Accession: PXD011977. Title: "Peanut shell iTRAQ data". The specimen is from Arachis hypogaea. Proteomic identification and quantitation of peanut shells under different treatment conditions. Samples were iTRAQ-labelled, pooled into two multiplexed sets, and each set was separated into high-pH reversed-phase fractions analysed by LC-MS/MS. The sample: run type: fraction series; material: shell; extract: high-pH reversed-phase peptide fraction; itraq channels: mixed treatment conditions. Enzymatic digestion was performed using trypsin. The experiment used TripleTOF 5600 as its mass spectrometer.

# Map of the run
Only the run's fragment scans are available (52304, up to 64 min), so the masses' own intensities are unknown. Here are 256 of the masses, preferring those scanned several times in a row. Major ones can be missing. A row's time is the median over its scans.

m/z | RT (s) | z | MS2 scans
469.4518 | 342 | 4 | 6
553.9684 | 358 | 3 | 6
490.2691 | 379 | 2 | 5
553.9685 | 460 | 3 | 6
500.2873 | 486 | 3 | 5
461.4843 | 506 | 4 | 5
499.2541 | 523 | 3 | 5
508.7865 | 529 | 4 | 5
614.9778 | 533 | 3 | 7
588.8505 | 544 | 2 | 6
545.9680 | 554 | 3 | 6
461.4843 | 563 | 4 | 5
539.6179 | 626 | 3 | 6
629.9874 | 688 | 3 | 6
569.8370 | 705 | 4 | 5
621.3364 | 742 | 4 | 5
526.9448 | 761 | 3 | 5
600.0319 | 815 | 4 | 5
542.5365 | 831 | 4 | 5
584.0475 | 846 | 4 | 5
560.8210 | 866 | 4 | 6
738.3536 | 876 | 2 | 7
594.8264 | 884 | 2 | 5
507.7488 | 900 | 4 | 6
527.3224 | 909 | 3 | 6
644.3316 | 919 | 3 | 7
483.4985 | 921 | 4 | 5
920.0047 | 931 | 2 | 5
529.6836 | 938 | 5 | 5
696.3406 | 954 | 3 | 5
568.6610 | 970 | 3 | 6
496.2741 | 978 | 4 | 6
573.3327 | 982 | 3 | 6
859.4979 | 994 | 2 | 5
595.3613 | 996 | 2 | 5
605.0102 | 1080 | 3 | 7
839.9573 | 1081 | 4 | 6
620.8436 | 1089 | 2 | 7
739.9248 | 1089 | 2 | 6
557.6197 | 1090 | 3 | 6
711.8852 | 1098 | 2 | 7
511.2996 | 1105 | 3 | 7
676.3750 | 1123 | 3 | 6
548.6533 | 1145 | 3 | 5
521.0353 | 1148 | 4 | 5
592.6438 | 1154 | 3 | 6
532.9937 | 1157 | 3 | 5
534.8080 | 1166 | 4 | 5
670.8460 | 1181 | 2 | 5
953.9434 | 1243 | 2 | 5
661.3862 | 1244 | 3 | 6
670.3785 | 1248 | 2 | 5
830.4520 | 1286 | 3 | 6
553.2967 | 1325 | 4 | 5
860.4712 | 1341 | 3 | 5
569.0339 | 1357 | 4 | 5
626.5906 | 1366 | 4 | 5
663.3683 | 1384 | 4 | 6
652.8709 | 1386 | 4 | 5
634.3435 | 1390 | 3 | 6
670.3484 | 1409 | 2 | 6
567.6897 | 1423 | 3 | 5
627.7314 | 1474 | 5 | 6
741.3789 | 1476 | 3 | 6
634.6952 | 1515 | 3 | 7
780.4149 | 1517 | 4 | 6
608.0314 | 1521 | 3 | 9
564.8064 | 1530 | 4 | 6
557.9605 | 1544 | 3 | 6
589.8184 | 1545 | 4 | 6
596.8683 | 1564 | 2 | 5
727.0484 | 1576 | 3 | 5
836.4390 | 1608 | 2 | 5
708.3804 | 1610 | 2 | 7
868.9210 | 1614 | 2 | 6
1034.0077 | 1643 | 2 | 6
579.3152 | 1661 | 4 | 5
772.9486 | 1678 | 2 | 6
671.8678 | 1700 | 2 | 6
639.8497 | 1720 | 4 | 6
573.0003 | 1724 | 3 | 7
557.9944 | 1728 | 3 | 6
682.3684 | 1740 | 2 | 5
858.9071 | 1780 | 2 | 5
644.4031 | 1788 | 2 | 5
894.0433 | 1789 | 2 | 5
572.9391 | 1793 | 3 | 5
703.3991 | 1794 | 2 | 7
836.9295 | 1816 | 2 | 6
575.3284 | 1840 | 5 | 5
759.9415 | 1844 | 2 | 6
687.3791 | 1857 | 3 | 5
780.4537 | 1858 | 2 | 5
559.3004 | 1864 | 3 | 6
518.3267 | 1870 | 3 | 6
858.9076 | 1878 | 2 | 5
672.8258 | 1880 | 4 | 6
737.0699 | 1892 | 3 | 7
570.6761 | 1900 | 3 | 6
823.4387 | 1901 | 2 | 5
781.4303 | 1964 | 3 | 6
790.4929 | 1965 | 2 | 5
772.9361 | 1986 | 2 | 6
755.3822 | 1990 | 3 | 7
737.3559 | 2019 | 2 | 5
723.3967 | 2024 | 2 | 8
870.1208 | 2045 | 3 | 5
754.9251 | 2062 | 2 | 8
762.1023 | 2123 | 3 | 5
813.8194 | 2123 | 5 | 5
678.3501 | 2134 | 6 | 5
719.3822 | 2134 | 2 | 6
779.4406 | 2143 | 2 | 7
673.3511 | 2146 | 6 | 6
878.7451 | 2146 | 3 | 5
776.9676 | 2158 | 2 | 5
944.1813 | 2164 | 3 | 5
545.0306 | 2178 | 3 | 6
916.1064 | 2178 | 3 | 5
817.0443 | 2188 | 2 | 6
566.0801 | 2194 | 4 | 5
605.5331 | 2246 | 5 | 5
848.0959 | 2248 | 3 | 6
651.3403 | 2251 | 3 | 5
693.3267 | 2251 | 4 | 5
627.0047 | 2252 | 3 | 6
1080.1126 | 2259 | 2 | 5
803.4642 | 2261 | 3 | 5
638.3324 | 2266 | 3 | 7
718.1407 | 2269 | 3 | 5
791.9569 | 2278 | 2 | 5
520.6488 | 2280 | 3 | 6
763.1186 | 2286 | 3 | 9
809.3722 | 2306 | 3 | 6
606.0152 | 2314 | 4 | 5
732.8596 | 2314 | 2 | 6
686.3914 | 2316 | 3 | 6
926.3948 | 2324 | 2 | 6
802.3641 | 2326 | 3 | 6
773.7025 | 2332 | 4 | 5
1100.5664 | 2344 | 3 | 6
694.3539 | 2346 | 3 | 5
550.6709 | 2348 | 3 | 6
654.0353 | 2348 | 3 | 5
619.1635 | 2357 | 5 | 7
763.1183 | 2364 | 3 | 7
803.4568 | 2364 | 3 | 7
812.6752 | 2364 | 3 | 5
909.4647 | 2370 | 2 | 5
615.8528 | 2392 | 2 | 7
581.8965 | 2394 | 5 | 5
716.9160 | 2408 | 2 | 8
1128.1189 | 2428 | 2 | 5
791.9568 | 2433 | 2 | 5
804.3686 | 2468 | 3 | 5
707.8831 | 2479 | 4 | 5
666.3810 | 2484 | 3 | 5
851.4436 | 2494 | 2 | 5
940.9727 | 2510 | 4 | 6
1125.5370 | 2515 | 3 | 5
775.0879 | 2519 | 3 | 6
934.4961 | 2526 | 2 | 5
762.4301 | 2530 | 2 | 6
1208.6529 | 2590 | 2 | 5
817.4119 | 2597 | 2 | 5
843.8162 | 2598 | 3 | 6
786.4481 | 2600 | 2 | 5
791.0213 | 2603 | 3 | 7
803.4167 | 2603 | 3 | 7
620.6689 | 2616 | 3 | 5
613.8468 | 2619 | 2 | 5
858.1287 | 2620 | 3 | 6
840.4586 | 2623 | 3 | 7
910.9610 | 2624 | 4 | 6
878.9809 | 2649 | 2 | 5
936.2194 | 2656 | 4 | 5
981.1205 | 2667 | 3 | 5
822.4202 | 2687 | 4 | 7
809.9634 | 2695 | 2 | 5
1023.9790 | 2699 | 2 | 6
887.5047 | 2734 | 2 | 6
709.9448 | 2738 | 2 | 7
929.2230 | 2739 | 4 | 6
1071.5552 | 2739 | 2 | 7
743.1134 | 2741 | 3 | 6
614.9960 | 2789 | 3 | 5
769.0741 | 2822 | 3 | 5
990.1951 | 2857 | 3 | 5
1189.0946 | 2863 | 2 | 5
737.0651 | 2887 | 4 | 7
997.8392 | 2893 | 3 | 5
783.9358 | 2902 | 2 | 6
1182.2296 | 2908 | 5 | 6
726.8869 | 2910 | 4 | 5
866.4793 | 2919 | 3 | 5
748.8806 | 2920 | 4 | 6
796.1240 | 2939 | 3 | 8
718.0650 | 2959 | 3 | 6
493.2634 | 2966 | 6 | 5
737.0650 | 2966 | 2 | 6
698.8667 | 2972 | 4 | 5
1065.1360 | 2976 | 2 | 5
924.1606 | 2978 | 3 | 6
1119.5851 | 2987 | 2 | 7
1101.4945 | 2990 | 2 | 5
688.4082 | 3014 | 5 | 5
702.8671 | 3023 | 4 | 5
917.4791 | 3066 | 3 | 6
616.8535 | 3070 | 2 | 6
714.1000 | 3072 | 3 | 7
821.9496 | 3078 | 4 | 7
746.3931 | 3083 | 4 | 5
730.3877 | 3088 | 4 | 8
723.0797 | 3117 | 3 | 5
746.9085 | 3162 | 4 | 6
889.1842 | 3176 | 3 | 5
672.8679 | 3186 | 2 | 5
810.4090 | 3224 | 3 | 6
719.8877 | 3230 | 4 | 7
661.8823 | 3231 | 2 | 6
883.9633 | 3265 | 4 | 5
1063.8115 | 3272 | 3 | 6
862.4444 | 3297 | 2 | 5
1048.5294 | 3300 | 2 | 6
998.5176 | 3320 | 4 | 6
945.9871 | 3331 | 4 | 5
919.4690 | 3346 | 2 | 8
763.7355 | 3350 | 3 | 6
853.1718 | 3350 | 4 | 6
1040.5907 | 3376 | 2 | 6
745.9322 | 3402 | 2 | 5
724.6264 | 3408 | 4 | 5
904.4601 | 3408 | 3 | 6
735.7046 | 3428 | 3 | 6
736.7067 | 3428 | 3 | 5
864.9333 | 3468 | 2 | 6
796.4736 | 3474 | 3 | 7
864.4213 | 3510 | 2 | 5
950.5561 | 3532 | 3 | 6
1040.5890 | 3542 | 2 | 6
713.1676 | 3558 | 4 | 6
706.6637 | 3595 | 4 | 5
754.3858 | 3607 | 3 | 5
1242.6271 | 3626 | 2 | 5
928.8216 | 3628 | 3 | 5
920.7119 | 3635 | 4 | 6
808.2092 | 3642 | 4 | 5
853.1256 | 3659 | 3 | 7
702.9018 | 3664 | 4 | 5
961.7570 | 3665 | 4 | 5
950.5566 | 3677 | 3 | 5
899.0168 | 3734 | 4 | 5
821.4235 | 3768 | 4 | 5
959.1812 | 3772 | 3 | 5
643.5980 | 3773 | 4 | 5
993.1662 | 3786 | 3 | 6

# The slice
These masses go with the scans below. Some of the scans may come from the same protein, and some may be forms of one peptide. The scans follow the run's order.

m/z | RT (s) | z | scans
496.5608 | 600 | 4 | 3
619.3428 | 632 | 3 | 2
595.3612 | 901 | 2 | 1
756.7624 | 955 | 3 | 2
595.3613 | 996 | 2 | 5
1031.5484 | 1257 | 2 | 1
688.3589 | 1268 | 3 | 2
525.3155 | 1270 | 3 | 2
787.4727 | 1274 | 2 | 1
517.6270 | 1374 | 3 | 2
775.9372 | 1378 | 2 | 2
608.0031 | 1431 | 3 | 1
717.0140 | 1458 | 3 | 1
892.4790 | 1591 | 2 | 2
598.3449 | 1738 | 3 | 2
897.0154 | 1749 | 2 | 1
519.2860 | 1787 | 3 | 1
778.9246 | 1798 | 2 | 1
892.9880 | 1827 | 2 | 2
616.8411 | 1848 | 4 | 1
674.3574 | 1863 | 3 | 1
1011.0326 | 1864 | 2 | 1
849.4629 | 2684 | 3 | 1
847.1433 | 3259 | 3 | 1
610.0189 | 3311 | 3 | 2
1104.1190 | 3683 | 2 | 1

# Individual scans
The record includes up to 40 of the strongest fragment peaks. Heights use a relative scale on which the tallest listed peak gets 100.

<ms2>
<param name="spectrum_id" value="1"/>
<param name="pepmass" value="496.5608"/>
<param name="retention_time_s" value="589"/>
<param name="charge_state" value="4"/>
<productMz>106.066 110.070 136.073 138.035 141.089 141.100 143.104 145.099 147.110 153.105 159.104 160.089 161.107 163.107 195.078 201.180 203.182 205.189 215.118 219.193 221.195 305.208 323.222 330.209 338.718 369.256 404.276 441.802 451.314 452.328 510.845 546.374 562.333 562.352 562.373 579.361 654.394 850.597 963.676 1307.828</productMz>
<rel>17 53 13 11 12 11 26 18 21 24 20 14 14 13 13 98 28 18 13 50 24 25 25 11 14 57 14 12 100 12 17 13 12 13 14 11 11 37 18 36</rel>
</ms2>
Putative peptide: (+304.21)-K(+304.21)LIGATDPQK(+304.21) (secure, 99%)
Labelled peaks: y1 = 451.314 | y3^2+ = 338.718 | b1^2+ = 369.256 | b2 = 850.597 | b3 = 963.676 | b4^2+ = 510.845 | b5^2+ = 546.374 | b7 = 1307.828 | y2-NH3 = 562.352 | y3-NH3^2+ = 330.209

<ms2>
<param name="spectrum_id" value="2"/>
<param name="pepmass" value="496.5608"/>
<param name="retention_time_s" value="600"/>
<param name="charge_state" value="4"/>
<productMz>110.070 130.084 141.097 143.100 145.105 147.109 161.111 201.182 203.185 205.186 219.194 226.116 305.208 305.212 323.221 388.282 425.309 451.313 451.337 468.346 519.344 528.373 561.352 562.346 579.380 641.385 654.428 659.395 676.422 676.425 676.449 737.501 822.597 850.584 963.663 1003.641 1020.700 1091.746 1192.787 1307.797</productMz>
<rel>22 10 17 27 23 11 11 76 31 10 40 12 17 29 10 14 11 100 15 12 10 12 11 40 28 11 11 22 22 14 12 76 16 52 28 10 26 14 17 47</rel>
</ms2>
The same precursor as scan 1 and at about the same time. Shared peaks include scan 1's b2, b3 and y1.
Putative peptide: (+304.21)-K(+304.21)LIGATDPQK(+304.21) (secure, 99%)
Labelled peaks: y1 = 451.313 | y2 = 579.380 | y3 = 676.425 | b1 = 737.501 | b2 = 850.584 | b3 = 963.663 | b4 = 1020.700 | b5 = 1091.746 | b6 = 1192.787 | b7 = 1307.797 | y2-NH3 = 562.346 | y3-NH3 = 659.395 | a2 = 822.597 | internal PQ = 226.116 | whole tag = 305.208

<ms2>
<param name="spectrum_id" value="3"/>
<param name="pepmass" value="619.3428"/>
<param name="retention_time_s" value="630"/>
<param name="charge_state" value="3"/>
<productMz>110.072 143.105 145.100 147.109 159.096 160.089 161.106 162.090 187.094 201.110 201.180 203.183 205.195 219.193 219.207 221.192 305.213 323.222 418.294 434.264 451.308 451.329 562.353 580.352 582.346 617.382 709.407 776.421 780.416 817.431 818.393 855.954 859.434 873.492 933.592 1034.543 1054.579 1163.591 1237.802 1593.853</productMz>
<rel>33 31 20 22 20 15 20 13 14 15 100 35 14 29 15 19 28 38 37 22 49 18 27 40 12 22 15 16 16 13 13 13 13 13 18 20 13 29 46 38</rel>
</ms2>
Putative peptide: (+304.21)-DREEISEIEK(+304.21) (probable, 90%)
Labelled peaks: y2 = 580.352 | b6 = 1034.543 | b7 = 1163.591 | y2-H2O = 562.353 | whole tag = 305.213

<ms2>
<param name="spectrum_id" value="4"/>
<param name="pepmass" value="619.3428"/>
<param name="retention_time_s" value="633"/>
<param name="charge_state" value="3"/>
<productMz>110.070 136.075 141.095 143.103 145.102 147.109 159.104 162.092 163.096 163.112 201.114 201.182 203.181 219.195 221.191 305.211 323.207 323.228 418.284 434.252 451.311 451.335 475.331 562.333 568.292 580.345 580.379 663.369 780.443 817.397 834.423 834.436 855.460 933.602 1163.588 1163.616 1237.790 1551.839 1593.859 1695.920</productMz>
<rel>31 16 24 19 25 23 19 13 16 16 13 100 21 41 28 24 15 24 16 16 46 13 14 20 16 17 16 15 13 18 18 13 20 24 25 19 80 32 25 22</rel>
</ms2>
Putative peptide: (+304.21)-DREEISEIEK(+304.21) (probable, 90%)
Labelled peaks: y1 = 451.311 | b4 = 834.423 | b7 = 1163.588 | b4-NH3 = 817.397 | whole tag = 305.211

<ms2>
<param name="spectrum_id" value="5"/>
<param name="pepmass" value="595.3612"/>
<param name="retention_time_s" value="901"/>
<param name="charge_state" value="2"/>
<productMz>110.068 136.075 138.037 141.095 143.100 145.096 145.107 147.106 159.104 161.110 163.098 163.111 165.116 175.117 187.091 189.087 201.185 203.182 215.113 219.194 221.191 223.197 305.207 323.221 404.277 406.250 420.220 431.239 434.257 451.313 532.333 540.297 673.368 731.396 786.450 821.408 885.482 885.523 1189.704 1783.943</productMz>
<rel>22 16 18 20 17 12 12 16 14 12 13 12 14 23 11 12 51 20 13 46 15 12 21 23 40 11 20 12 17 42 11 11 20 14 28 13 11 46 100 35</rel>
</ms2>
Putative peptide: (+304.21)-VLLEAQGR (secure, 98%)
Labelled peaks: y1 = 175.117 | y4 = 431.239 | y6 = 673.368 | y7 = 786.450 | b1 = 404.277 | y2-NH3 = 215.113

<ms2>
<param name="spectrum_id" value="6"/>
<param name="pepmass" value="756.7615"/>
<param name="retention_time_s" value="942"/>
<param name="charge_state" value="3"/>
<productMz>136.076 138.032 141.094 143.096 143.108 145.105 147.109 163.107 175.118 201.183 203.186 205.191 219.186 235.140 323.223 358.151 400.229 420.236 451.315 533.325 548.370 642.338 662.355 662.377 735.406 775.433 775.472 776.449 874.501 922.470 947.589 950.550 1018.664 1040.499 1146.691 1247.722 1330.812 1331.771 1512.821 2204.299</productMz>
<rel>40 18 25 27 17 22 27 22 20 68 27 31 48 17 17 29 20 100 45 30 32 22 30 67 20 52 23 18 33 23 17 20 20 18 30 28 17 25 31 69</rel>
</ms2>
Putative peptide: (+304.21)-DIELVM(+15.99)TQAGVSRPK(+304.21) (secure, 99%)
Labelled peaks: y1 = 451.315 | y2 = 548.370 | y6 = 947.589 | y8 = 1146.691 | y9 = 1247.722 | b1 = 420.236 | b2 = 533.325 | b3 = 662.377 | internal GVSR = 400.229

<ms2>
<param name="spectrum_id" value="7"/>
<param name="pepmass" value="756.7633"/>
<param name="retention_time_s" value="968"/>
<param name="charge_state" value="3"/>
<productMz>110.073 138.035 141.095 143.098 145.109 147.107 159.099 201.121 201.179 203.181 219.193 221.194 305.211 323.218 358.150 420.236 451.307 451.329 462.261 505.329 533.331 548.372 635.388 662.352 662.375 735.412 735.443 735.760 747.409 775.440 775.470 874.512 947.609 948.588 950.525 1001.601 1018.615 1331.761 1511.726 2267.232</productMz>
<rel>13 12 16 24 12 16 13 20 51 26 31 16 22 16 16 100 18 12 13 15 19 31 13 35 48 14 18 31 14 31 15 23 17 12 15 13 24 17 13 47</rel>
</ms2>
The same precursor as scan 6 and at about the same time. Shared peaks include that scan's b1, b2, b3, y2 and y6.
Putative peptide: (+304.21)-DIELVM(+15.99)TQAGVSRPK(+304.21) (secure, 99%)
Labelled peaks: y2 = 548.372 | y6 = 947.609 | y7 = 1018.615 | b1 = 420.236 | b2 = 533.331 | b3 = 662.375 | b4 = 775.440 | b5 = 874.512 | y7-NH3 = 1001.601 | a2 = 505.329 | whole tag = 305.211

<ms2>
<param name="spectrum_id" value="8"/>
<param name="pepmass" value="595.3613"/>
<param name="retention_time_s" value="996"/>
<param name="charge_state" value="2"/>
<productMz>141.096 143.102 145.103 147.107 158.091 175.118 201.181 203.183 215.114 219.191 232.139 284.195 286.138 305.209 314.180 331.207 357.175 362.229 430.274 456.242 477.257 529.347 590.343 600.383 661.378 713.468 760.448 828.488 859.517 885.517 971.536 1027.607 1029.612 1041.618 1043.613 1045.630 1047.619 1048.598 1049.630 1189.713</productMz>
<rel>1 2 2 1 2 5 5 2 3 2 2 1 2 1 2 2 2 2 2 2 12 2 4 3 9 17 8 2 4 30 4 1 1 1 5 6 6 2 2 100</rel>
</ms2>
Putative peptide: (+304.21)-GDLAVVVGR (secure, 99%)
Labelled peaks: y1 = 175.118 | y2 = 232.139 | y3 = 331.207 | y4 = 430.274 | y5 = 529.347 | y6 = 600.383 | y7 = 713.468 | y8 = 828.488 | b1 = 362.229 | b2 = 477.257 | b3 = 590.343 | b4 = 661.378 | b5 = 760.448 | b6 = 859.517 | y1-NH3 = 158.091 | y2-NH3 = 215.114 | y3-NH3 = 314.180 | p = 1189.713 | internal LAV = 284.195 | whole tag = 305.209

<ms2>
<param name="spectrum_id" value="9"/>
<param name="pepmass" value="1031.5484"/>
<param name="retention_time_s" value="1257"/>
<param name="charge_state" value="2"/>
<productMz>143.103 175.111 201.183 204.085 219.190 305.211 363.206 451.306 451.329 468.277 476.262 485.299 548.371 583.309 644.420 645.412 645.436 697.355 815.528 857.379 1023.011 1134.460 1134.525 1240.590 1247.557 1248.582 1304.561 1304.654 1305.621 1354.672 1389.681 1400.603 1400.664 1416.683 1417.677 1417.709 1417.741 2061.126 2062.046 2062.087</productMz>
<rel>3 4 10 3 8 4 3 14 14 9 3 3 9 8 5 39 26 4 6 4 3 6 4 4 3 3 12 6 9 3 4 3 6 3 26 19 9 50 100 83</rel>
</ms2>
Putative peptide: (+304.21)-YDNC(+57.02)YNLGIPPK(+304.21) (secure, 99%)
Labelled peaks: y2 = 548.371 | y3 = 645.412 | y5 = 815.528 | b1 = 468.277 | b2 = 583.309 | b3 = 697.355 | b4 = 857.379 | b7 = 1247.557 | b9 = 1417.677 | b9-NH3 = 1400.664 | a9 = 1389.681 | p = 2062.087

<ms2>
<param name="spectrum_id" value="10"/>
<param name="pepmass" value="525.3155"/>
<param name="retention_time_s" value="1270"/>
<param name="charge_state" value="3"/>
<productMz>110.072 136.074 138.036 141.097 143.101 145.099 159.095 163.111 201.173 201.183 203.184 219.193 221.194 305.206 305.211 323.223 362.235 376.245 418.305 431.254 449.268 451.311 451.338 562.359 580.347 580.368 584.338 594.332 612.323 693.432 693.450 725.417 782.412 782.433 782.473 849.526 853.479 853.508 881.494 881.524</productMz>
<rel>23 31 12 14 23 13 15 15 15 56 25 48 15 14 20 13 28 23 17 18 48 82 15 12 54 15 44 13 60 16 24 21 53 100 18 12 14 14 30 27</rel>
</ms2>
Putative peptide: (+304.21)-GSYLGVIEK(+304.21) (secure, 99%)
Labelled peaks: y1 = 451.311 | y2 = 580.368 | y3 = 693.450 | y5 = 849.526 | b1 = 362.235 | b2 = 449.268 | b3 = 612.323 | b4 = 725.417 | b5 = 782.433 | b6 = 881.494 | y2-H2O = 562.359 | b2-H2O = 431.254 | a3 = 584.338 | a6 = 853.508 | immonium Y = 136.074 | whole tag = 305.211

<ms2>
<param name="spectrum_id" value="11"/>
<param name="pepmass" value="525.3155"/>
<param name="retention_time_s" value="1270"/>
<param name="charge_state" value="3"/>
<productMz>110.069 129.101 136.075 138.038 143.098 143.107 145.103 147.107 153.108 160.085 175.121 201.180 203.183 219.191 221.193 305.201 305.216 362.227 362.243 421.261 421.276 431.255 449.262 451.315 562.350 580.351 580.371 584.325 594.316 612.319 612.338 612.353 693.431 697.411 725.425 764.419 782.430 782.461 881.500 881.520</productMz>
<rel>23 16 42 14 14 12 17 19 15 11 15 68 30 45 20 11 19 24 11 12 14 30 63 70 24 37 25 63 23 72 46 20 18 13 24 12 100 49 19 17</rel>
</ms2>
The same precursor as scan 10 and at about the same time. Shared peaks include scan 10's b1, b2, b4, b5, b6 and y1.
Putative peptide: (+304.21)-GSYLGVIEK(+304.21) (secure, 99%)
Labelled peaks: y1 = 451.315 | y2 = 580.351 | y3 = 693.431 | b1 = 362.227 | b2 = 449.262 | b3 = 612.338 | b4 = 725.425 | b5 = 782.430 | b6 = 881.500 | y2-H2O = 562.350 | b2-H2O = 431.255 | b3-H2O = 594.316 | b5-H2O = 764.419 | a2 = 421.276 | a3 = 584.325 | a4 = 697.411 | immonium Y = 136.075

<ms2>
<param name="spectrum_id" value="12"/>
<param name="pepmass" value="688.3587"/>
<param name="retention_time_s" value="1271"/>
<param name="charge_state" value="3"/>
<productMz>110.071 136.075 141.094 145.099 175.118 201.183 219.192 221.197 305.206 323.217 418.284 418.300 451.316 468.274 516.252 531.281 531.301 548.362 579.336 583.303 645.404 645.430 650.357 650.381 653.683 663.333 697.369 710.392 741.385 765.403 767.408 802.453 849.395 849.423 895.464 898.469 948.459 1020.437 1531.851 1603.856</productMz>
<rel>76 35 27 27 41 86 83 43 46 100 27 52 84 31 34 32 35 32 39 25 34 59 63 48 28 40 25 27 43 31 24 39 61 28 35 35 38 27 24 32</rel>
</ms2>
Compared with scan 9, this peptide measures about 0.97 Da heavier. The peaks in common include scan 9's b1, b2 and y2.
Putative peptide: (+304.21)-YDNC(+57.02)YN(+0.98)LGIPPK(+304.21) (favoured, 80%); alternatively (+304.21)-YDNC(+57.02)YNLGIPPK(+304.21) as its M+1 isotope (outside chance, 10%)
Labelled peaks for the first candidate: y1 = 451.316 | y2 = 548.362 | y3 = 645.430 | y3^2+ = 323.217 | b1 = 468.274 | b2 = 583.303 | b5 = 1020.437 | immonium Y = 136.075

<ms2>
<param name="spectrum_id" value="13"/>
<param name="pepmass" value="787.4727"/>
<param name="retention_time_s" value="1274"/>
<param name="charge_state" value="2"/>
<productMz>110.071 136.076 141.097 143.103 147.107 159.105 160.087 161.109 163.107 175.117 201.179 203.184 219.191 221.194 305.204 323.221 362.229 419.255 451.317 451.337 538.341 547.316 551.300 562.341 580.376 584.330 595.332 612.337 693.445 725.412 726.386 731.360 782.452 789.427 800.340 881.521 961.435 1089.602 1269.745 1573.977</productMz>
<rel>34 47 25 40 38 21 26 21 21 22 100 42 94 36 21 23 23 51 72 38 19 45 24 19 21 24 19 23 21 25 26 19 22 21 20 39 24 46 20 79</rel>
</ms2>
Same neutral mass as scan 10, in a different charge state and at about the same time. Recurring here: that scan's b1, b3, b4, y1 and y3.
Putative peptide: (+304.21)-GSYLGVIEK(+304.21) (secure, 98%)
Labelled peaks: y1 = 451.317 | y3 = 693.445 | b1 = 362.229 | b3 = 612.337 | b4 = 725.412 | b6 = 881.521 | y2-H2O = 562.341 | a3 = 584.330 | immonium Y = 136.076

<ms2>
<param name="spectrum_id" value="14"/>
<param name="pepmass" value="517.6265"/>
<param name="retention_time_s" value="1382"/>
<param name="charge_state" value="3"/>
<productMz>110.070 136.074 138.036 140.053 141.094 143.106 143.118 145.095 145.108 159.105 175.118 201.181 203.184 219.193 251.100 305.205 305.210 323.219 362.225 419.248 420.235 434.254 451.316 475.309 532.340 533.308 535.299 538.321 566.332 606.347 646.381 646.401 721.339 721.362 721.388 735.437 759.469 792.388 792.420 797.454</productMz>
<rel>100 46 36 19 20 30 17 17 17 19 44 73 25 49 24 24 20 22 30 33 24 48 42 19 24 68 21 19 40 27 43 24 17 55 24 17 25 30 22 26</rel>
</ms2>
Putative peptide: (+304.21)-ETADALISTGLR (secure, 99%)
Labelled peaks: y1 = 175.118 | y5 = 533.308 | y6 = 646.381 | y7 = 759.469 | b1 = 434.254 | b2 = 535.299 | b3 = 606.347 | b4 = 721.362 | whole tag = 305.210

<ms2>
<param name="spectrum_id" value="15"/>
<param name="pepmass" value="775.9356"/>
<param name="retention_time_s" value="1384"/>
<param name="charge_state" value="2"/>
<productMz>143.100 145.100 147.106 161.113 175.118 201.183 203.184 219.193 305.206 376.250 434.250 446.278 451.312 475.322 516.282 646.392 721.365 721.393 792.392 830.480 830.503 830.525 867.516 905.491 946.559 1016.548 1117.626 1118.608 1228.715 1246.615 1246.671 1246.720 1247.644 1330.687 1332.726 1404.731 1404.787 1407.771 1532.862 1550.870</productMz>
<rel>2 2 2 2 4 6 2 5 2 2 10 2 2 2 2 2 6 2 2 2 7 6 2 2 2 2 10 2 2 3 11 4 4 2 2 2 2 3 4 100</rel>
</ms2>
Same neutral mass as scan 14, in a different charge state and at about the same time. Shared peaks include scan 14's b1, b4, y1 and y6.
Putative peptide: (+304.21)-ETADALISTGLR (secure, 99%)
Labelled peaks: y1 = 175.118 | y4 = 446.278 | y6 = 646.392 | y8 = 830.503 | y11 = 1117.626 | b1 = 434.250 | b4 = 721.365 | b5 = 792.392 | b6 = 905.491 | y5-NH3 = 516.282 | p = 1550.870

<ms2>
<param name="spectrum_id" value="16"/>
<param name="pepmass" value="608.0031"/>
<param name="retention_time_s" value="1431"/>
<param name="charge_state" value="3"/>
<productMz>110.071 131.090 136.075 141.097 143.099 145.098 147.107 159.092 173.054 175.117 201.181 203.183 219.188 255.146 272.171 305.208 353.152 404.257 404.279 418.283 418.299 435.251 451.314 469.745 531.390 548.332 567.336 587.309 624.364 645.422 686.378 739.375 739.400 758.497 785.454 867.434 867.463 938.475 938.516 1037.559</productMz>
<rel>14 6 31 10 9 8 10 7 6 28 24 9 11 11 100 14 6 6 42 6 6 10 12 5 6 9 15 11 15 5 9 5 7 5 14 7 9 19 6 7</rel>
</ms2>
Putative peptide: (+304.21)-VYGN(+0.98)QAVVVSIDPR (probable, 90%); alternatively (+304.21)-VYGNQ(+0.98)AVVVSIDPR (outside chance, 5%)
Labelled peaks for the first candidate: y1 = 175.117 | y2 = 272.171 | y5 = 587.309 | y6 = 686.378 | y7 = 785.454 | b1 = 404.279 | b2 = 567.336 | b3 = 624.364 | b4 = 739.400 | b5 = 867.463 | b6 = 938.475 | b7 = 1037.559 | y2-NH3 = 255.146 | y9-NH3 = 938.516 | internal GN(+0.98) = 173.054 | immonium Y = 136.075

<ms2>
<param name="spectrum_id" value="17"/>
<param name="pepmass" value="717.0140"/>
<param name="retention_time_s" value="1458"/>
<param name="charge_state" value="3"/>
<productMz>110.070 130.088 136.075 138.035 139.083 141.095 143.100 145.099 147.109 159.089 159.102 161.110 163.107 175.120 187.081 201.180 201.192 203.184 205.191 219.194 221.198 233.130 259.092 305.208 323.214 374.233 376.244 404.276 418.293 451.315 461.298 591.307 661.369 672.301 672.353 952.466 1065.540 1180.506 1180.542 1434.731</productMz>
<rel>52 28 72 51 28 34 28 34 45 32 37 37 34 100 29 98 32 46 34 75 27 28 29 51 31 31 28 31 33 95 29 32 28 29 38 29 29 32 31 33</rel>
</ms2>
Putative peptide: unknown

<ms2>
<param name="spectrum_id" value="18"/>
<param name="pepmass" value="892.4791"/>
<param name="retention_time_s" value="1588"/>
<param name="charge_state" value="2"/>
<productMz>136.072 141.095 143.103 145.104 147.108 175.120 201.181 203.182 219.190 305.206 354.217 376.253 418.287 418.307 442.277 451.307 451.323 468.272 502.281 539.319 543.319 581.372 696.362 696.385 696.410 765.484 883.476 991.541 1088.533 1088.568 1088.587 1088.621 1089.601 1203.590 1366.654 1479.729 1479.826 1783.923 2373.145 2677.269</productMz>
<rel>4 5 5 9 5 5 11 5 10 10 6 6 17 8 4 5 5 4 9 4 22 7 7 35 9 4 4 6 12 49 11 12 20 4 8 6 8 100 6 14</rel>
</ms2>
Putative peptide: (+304.21)-LYDPGYLN(+0.98)TAPVR (probable, 95%)
Labelled peaks: y1 = 175.120 | y4 = 442.277 | y5 = 543.319 | y10 = 1088.568 | y11 = 1203.590 | y12 = 1366.654 | b3 = 696.385 | y3-NH3 = 354.217 | p-H2O^2+ = 883.476

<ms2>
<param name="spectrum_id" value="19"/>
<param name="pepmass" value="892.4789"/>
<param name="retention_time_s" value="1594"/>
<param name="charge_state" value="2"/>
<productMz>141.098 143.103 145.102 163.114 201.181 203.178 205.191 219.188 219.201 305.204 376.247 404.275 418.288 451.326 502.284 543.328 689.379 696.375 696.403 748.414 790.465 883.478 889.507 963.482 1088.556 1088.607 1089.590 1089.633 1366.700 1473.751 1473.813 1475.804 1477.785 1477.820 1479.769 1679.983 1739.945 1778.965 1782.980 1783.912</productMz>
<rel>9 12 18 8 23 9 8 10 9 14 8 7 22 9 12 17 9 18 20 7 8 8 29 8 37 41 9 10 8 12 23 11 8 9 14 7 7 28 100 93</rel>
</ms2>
Putative peptide: (+304.21)-LYDPGYLN(+0.98)TAPVR (outside chance, 35%)
Labelled peaks: y5 = 543.328 | y10 = 1088.556 | b1 = 418.288 | b3 = 696.375 | p-H2O^2+ = 883.478

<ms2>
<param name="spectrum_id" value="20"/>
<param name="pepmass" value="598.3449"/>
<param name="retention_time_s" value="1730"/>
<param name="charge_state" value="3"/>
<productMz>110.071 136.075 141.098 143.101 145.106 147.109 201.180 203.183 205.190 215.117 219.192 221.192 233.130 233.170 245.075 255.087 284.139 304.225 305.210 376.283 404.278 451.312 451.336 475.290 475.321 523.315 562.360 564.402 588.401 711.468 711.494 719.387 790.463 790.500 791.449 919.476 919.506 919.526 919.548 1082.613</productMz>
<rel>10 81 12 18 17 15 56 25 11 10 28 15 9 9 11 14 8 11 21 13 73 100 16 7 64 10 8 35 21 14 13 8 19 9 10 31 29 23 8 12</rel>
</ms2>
Putative peptide: (+304.21)-VALSDEYFIK(+304.21) (secure, 99%)
Labelled peaks: y1 = 451.312 | y2 = 564.402 | y3 = 711.468 | b1 = 404.278 | b2 = 475.321 | b3 = 588.401 | b5 = 790.463 | b6 = 919.506 | a1 = 376.283 | internal DE = 245.075 | immonium Y = 136.075 | whole tag = 305.210

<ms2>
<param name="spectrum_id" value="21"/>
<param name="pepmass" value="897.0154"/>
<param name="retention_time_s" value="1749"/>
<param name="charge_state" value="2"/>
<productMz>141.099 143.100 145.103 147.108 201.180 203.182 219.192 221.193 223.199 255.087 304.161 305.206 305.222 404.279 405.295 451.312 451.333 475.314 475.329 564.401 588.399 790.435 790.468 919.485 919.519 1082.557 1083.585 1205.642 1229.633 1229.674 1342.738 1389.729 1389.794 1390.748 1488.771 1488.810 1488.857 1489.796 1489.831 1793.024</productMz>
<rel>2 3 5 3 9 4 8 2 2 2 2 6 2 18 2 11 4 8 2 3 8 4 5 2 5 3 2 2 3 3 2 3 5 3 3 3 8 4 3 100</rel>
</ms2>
Same neutral mass as scan 20, at another charge and at about the same time. Recurring here: that scan's b1, b2, b3, b5, b6, y1 and y2.
Putative peptide: (+304.21)-VALSDEYFIK(+304.21) (secure, 99%)
Labelled peaks: y1 = 451.312 | y2 = 564.401 | y7 = 1205.642 | y9 = 1389.729 | b1 = 404.279 | b2 = 475.314 | b3 = 588.399 | b5 = 790.468 | b6 = 919.519 | b7 = 1082.557 | b8 = 1229.633 | b9 = 1342.738 | p = 1793.024

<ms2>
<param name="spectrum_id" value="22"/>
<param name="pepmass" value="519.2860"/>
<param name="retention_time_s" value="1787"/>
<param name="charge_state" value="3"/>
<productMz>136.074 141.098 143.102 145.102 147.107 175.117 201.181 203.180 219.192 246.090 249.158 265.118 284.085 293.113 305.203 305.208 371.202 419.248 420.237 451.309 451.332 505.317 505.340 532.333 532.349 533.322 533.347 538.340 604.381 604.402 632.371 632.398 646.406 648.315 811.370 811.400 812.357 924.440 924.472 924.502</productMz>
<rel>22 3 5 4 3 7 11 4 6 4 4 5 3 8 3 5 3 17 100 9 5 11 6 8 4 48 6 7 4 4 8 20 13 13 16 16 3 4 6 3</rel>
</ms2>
Putative peptide: (+304.21)-DLVIYEMNVR (secure, 99%)
Labelled peaks: y1 = 175.117 | y5 = 648.315 | y6 = 811.370 | y7 = 924.472 | b1 = 420.237 | b2 = 533.322 | b3 = 632.398 | y3-NH3 = 371.202 | a3 = 604.402 | internal MN = 246.090 | internal YE-CO = 265.118 | internal YE = 293.113 | immonium Y = 136.074

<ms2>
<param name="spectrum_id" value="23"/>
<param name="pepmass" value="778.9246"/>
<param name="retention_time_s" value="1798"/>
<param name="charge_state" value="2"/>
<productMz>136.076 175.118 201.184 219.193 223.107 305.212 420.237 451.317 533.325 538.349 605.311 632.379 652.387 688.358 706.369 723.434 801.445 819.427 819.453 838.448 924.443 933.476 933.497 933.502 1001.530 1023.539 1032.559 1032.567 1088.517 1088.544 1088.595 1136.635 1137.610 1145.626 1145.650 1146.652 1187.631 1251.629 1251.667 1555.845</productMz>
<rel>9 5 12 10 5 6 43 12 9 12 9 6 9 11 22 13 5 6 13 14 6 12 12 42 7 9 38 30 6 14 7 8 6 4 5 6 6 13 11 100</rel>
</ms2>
Putative peptide: (+304.21)-DLVIYEMNVR as its M+1 isotope (uncertain, 50%)
Labelled peaks: y1 = 175.118 | y7 = 924.443 | y8 = 1023.539 | y9 = 1136.635 | b1 = 420.237 | b2 = 533.325 | p = 1555.845 | immonium Y = 136.076 | whole tag = 305.212

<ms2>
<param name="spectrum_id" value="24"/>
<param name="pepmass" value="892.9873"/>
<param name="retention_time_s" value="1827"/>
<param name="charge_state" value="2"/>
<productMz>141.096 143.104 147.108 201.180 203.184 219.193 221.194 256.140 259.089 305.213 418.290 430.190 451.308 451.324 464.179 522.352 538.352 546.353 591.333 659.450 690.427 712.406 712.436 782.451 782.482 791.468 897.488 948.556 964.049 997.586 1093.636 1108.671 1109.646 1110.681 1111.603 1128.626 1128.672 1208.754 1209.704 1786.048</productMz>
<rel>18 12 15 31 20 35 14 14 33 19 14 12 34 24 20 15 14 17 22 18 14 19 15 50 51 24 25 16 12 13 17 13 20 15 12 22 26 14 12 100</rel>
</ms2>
Putative peptide: FDSNIVLVDPYAK(+304.21) (secure, 99%)
Labelled peaks: y1 = 451.324 | y2 = 522.352 | y4 = 782.482 | y5 = 897.488 | y7 = 1109.646 | b4 = 464.179 | whole tag = 305.213

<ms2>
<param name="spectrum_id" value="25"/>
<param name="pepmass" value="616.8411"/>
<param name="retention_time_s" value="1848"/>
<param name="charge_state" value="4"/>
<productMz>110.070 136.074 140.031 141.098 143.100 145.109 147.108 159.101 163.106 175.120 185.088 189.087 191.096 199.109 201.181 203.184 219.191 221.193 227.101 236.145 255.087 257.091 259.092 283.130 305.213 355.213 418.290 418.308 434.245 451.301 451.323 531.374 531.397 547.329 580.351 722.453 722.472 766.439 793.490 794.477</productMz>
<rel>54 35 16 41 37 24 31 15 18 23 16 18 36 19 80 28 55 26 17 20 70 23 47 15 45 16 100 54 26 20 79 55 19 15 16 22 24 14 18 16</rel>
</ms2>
Putative peptide: (+304.21)-LLFDPEQTDEHIGTLK(+304.21) (probable, 90%)
Labelled peaks: y1 = 451.323 | y4 = 722.472 | b1 = 418.290 | b2 = 531.374 | b4 = 793.490 | immonium H = 110.070 | whole tag = 305.213

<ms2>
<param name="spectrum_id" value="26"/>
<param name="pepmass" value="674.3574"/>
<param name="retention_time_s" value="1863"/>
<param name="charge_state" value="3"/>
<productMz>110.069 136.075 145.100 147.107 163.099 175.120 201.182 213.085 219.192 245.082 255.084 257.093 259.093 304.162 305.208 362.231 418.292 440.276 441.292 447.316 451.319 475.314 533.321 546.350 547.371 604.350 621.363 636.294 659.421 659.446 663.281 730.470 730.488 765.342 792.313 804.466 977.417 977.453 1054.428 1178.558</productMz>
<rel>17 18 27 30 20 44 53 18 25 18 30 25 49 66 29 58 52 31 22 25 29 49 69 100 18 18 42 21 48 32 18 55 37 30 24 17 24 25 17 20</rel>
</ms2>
Putative peptide: (+304.21)-GIALALGGSPDEFEGQR (secure, 99%)
Labelled peaks: y1 = 175.120 | y5 = 636.294 | y6 = 765.342 | y8 = 977.417 | b1 = 362.231 | b2 = 475.314 | b3 = 546.350 | b4 = 659.446 | b5 = 730.470 | a2 = 447.316 | whole tag = 305.208

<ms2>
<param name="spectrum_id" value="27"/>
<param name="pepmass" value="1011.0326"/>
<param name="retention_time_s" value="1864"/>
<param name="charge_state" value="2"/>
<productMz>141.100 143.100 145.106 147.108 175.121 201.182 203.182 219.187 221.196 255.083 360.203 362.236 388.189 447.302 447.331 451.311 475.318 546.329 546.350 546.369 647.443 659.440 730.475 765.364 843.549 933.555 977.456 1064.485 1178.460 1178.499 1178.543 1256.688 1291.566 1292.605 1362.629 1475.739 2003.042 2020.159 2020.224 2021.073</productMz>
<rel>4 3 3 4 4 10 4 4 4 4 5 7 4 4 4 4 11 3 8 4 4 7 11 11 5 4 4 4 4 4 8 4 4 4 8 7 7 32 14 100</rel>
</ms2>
The same neutral mass as scan 26, in a different charge state and at about the same time. Recurring here: that scan's b1, b2, b3, b4, b5 and y1.
Putative peptide: (+304.21)-GIALALGGSPDEFEGQR (secure, 99%)
Labelled peaks: y1 = 175.121 | y3 = 360.203 | y6 = 765.364 | y9 = 1064.485 | y11 = 1178.499 | y12 = 1291.566 | y13 = 1362.629 | y14 = 1475.739 | b1 = 362.236 | b2 = 475.318 | b3 = 546.350 | b4 = 659.440 | b5 = 730.475 | b6 = 843.549 | a2 = 447.331 | p = 2021.073

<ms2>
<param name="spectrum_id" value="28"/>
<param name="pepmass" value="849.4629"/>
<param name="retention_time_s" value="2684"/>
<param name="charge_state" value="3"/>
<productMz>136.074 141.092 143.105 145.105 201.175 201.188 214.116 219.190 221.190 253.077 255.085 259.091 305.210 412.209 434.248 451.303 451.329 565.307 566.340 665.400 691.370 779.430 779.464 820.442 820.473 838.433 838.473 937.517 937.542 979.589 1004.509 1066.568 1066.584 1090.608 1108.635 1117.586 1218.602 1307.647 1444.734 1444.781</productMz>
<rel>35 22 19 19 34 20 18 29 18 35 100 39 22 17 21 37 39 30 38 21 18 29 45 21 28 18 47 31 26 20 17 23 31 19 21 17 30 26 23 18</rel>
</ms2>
Putative peptide: (+304.21)-EGLSFVETSALESINVDK(+304.21) (probable, 90%)
Labelled peaks: y2 = 566.340 | y4 = 779.464 | y6 = 979.589 | y7 = 1108.635 | b1 = 434.248 | b5 = 838.473 | b6 = 937.517 | b7 = 1066.568 | y7-H2O = 1090.608 | b5-H2O = 820.442

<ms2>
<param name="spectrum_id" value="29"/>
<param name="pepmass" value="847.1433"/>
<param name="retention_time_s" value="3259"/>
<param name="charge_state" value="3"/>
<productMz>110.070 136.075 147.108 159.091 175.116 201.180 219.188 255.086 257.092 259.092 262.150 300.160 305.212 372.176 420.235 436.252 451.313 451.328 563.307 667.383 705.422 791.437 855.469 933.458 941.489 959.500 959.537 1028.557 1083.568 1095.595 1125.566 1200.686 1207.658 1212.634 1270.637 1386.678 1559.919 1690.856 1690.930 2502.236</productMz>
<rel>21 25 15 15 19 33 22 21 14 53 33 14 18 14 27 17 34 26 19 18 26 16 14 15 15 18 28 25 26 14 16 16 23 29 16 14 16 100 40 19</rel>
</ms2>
Putative peptide: (+304.21)-ELQSIVLDHLQPAAEVIGFR (uncertain, 60%)
Labelled peaks: y1 = 175.116 | y7 = 791.437 | y9 = 959.537 | y11 = 1200.686 | immonium H = 110.070 | whole tag = 305.212

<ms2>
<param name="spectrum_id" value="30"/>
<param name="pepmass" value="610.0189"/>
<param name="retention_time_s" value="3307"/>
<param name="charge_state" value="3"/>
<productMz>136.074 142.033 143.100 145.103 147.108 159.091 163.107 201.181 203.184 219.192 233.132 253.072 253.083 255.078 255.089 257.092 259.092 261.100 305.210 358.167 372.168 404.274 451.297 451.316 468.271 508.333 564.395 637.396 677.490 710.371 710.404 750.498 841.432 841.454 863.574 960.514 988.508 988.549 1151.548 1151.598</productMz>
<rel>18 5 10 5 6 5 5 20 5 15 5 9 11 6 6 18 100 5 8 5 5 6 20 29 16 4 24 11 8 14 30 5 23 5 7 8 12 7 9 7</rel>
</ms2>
Putative peptide: (+304.21)-YLEMFYILK(+304.21) (secure, 99%)
Labelled peaks: y1 = 451.316 | y2 = 564.395 | y3 = 677.490 | b1 = 468.271 | b3 = 710.404 | b4 = 841.454 | b5 = 988.508 | a5 = 960.514 | immonium Y = 136.074 | whole tag = 305.210

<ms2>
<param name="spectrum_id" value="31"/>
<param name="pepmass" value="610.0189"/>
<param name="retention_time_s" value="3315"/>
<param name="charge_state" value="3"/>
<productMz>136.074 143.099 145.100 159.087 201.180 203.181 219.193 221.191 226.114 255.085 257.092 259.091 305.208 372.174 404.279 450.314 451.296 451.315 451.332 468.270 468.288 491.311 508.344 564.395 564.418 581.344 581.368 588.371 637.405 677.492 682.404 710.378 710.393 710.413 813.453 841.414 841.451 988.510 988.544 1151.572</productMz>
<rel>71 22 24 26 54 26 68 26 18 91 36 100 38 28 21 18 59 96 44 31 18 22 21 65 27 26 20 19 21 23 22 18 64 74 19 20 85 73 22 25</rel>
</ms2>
Same precursor as scan 30 and at about the same time. Recurring here: that scan's b1, b3, b4, b5, y1, y2 and y3.
Putative peptide: (+304.21)-YLEMFYILK(+304.21) (secure, 99%)
Labelled peaks: y1 = 451.315 | y2 = 564.395 | y3 = 677.492 | b1 = 468.270 | b2 = 581.368 | b3 = 710.393 | b4 = 841.451 | b5 = 988.510 | b6 = 1151.572 | a3 = 682.404 | immonium Y = 136.074

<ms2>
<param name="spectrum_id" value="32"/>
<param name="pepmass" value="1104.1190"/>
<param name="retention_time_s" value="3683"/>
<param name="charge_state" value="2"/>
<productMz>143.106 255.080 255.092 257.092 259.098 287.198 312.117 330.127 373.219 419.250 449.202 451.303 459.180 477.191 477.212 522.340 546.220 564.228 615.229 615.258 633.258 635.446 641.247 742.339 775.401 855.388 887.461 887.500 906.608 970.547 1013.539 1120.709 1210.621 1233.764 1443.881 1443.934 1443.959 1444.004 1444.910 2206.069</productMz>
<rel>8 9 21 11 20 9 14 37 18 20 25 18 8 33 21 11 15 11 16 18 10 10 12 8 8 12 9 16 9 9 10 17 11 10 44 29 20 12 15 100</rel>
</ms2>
Putative peptide: (+42.01)-ATDFSSIPLIDVSALLAK(+304.21) (probable, 90%)
Labelled peaks: y3 = 635.446 | y6 = 906.608 | y8 = 1120.709 | y9 = 1233.764 | y11 = 1443.934 | b3 = 330.127 | b4 = 477.191 | b5 = 564.228 | b3-H2O = 312.117 | b4-H2O = 459.180 | b5-H2O = 546.220 | b6-H2O = 633.258 | a4 = 449.202

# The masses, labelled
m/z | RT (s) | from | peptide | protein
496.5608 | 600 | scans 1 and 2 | (+304.21)-K(+304.21)LIGATDPQK(+304.21) | Nucleoside diphosphate kinase (A0A444ZZK7)
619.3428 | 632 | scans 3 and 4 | (+304.21)-DREEISEIEK(+304.21) | Sucrose synthase (A0A444YIE4)
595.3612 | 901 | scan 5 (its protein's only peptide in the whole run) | (+304.21)-VLLEAQGR | MHD domain-containing protein (A0A445DPR4) (rests on one peptide)
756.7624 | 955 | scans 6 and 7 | (+304.21)-DIELVM(+15.99)TQAGVSRPK(+304.21) | NAC-A/B domain-containing protein (A0A444XAE3)
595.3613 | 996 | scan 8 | (+304.21)-GDLAVVVGR | Nucleoside diphosphate kinase (A0A444ZZK7)
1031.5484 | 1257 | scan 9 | (+304.21)-YDNC(+57.02)YNLGIPPK(+304.21) | Alpha-galactosidase (A0A444X4U2)
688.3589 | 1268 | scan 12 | (+304.21)-YDNC(+57.02)YN(+0.98)LGIPPK(+304.21) (uncertain) | Alpha-galactosidase (A0A444X4U2)
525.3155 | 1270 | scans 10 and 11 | (+304.21)-GSYLGVIEK(+304.21) | isoamylase (A0A445C9C7)
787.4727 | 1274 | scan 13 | (+304.21)-GSYLGVIEK(+304.21) | isoamylase (A0A445C9C7)
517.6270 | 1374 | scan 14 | (+304.21)-ETADALISTGLR | Alpha-galactosidase (A0A444X4U2)
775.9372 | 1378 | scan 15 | (+304.21)-ETADALISTGLR | Alpha-galactosidase (A0A444X4U2)
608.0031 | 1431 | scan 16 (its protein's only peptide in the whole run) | (+304.21)-VYGN(+0.98)QAVVVSIDPR (site uncertain) | Imidazole glycerol phosphate synthase hisHF (A0A445C3F2) (rests on one peptide)
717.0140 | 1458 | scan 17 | unassigned | -
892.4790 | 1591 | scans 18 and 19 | (+304.21)-LYDPGYLN(+0.98)TAPVR | Citrate synthase (A0A445C3L9)
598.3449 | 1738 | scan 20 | (+304.21)-VALSDEYFIK(+304.21) | Citrate synthase (A0A445C3L9)
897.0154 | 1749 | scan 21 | (+304.21)-VALSDEYFIK(+304.21) | Citrate synthase (A0A445C3L9)
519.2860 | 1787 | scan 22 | (+304.21)-DLVIYEMNVR | isoamylase (A0A445C9C7)
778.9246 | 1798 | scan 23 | (+304.21)-DLVIYEMNVR as its M+1 isotope (only a guess) | isoamylase (A0A445C9C7), if the peptide is right
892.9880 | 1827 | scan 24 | FDSNIVLVDPYAK(+304.21) | isoamylase (A0A445C9C7)
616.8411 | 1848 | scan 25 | (+304.21)-LLFDPEQTDEHIGTLK(+304.21) | Sucrose synthase (A0A444YIE4)
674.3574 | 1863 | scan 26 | (+304.21)-GIALALGGSPDEFEGQR | Fe2OG dioxygenase domain-containing protein (A0A445ETD0)
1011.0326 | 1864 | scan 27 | (+304.21)-GIALALGGSPDEFEGQR | Fe2OG dioxygenase domain-containing protein (A0A445ETD0)
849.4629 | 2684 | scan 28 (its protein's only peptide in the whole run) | (+304.21)-EGLSFVETSALESINVDK(+304.21) | Ras-related protein (A0A445DK56) (rests on one peptide)
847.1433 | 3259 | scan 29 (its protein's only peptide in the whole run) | (+304.21)-ELQSIVLDHLQPAAEVIGFR (uncertain) | Anaphase-promoting complex subunit 4 (A0A445E827), if the peptide is right (rests on one peptide)
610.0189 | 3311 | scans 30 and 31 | (+304.21)-YLEMFYILK(+304.21) | Sucrose synthase (A0A444YIE4)
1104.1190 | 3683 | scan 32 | (+42.01)-ATDFSSIPLIDVSALLAK(+304.21) | Fe2OG dioxygenase domain-containing protein (A0A445ETD0)

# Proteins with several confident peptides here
- Scans 1, 2 and 8: 2 peptides of Nucleoside diphosphate kinase (Ahy_B03g064435, A0A444ZZK7). These scans cover residues 174-183 and 191-199 of its 239 residues.
- Scans 3, 4, 25, 30 and 31: 3 peptides of Sucrose synthase (Ahy_B06g080596, A0A444YIE4). These scans cover residues 554-569, 621-630 and 788-796 of its 813 residues.
- Scans 9, 12, 14 and 15: 2 peptides of Alpha-galactosidase (Ahy_B10g104153, A0A444X4U2). These scans cover residues 93-104 and 191-202 of its 437 residues.
- Scans 10, 11, 13, 22 and 24: 3 peptides of isoamylase (Ahy_A07g033472, A0A445C9C7). These scans cover residues 199-211, 255-264 and 280-288 of its 795 residues. Scan 23 may belong here too.
- Scans 18, 20 and 21: 2 peptides of Citrate synthase (Ahy_A07g031372, A0A445C3L9). These scans cover residues 94-106 and 445-454 of its 554 residues. Scan 19 may belong here too.
- Scans 26, 27 and 32: 2 peptides of Fe2OG dioxygenase domain-containing protein (Ahy_A01g003605, A0A445ETD0). These scans cover residues 2-19 and 193-209 of its 363 residues.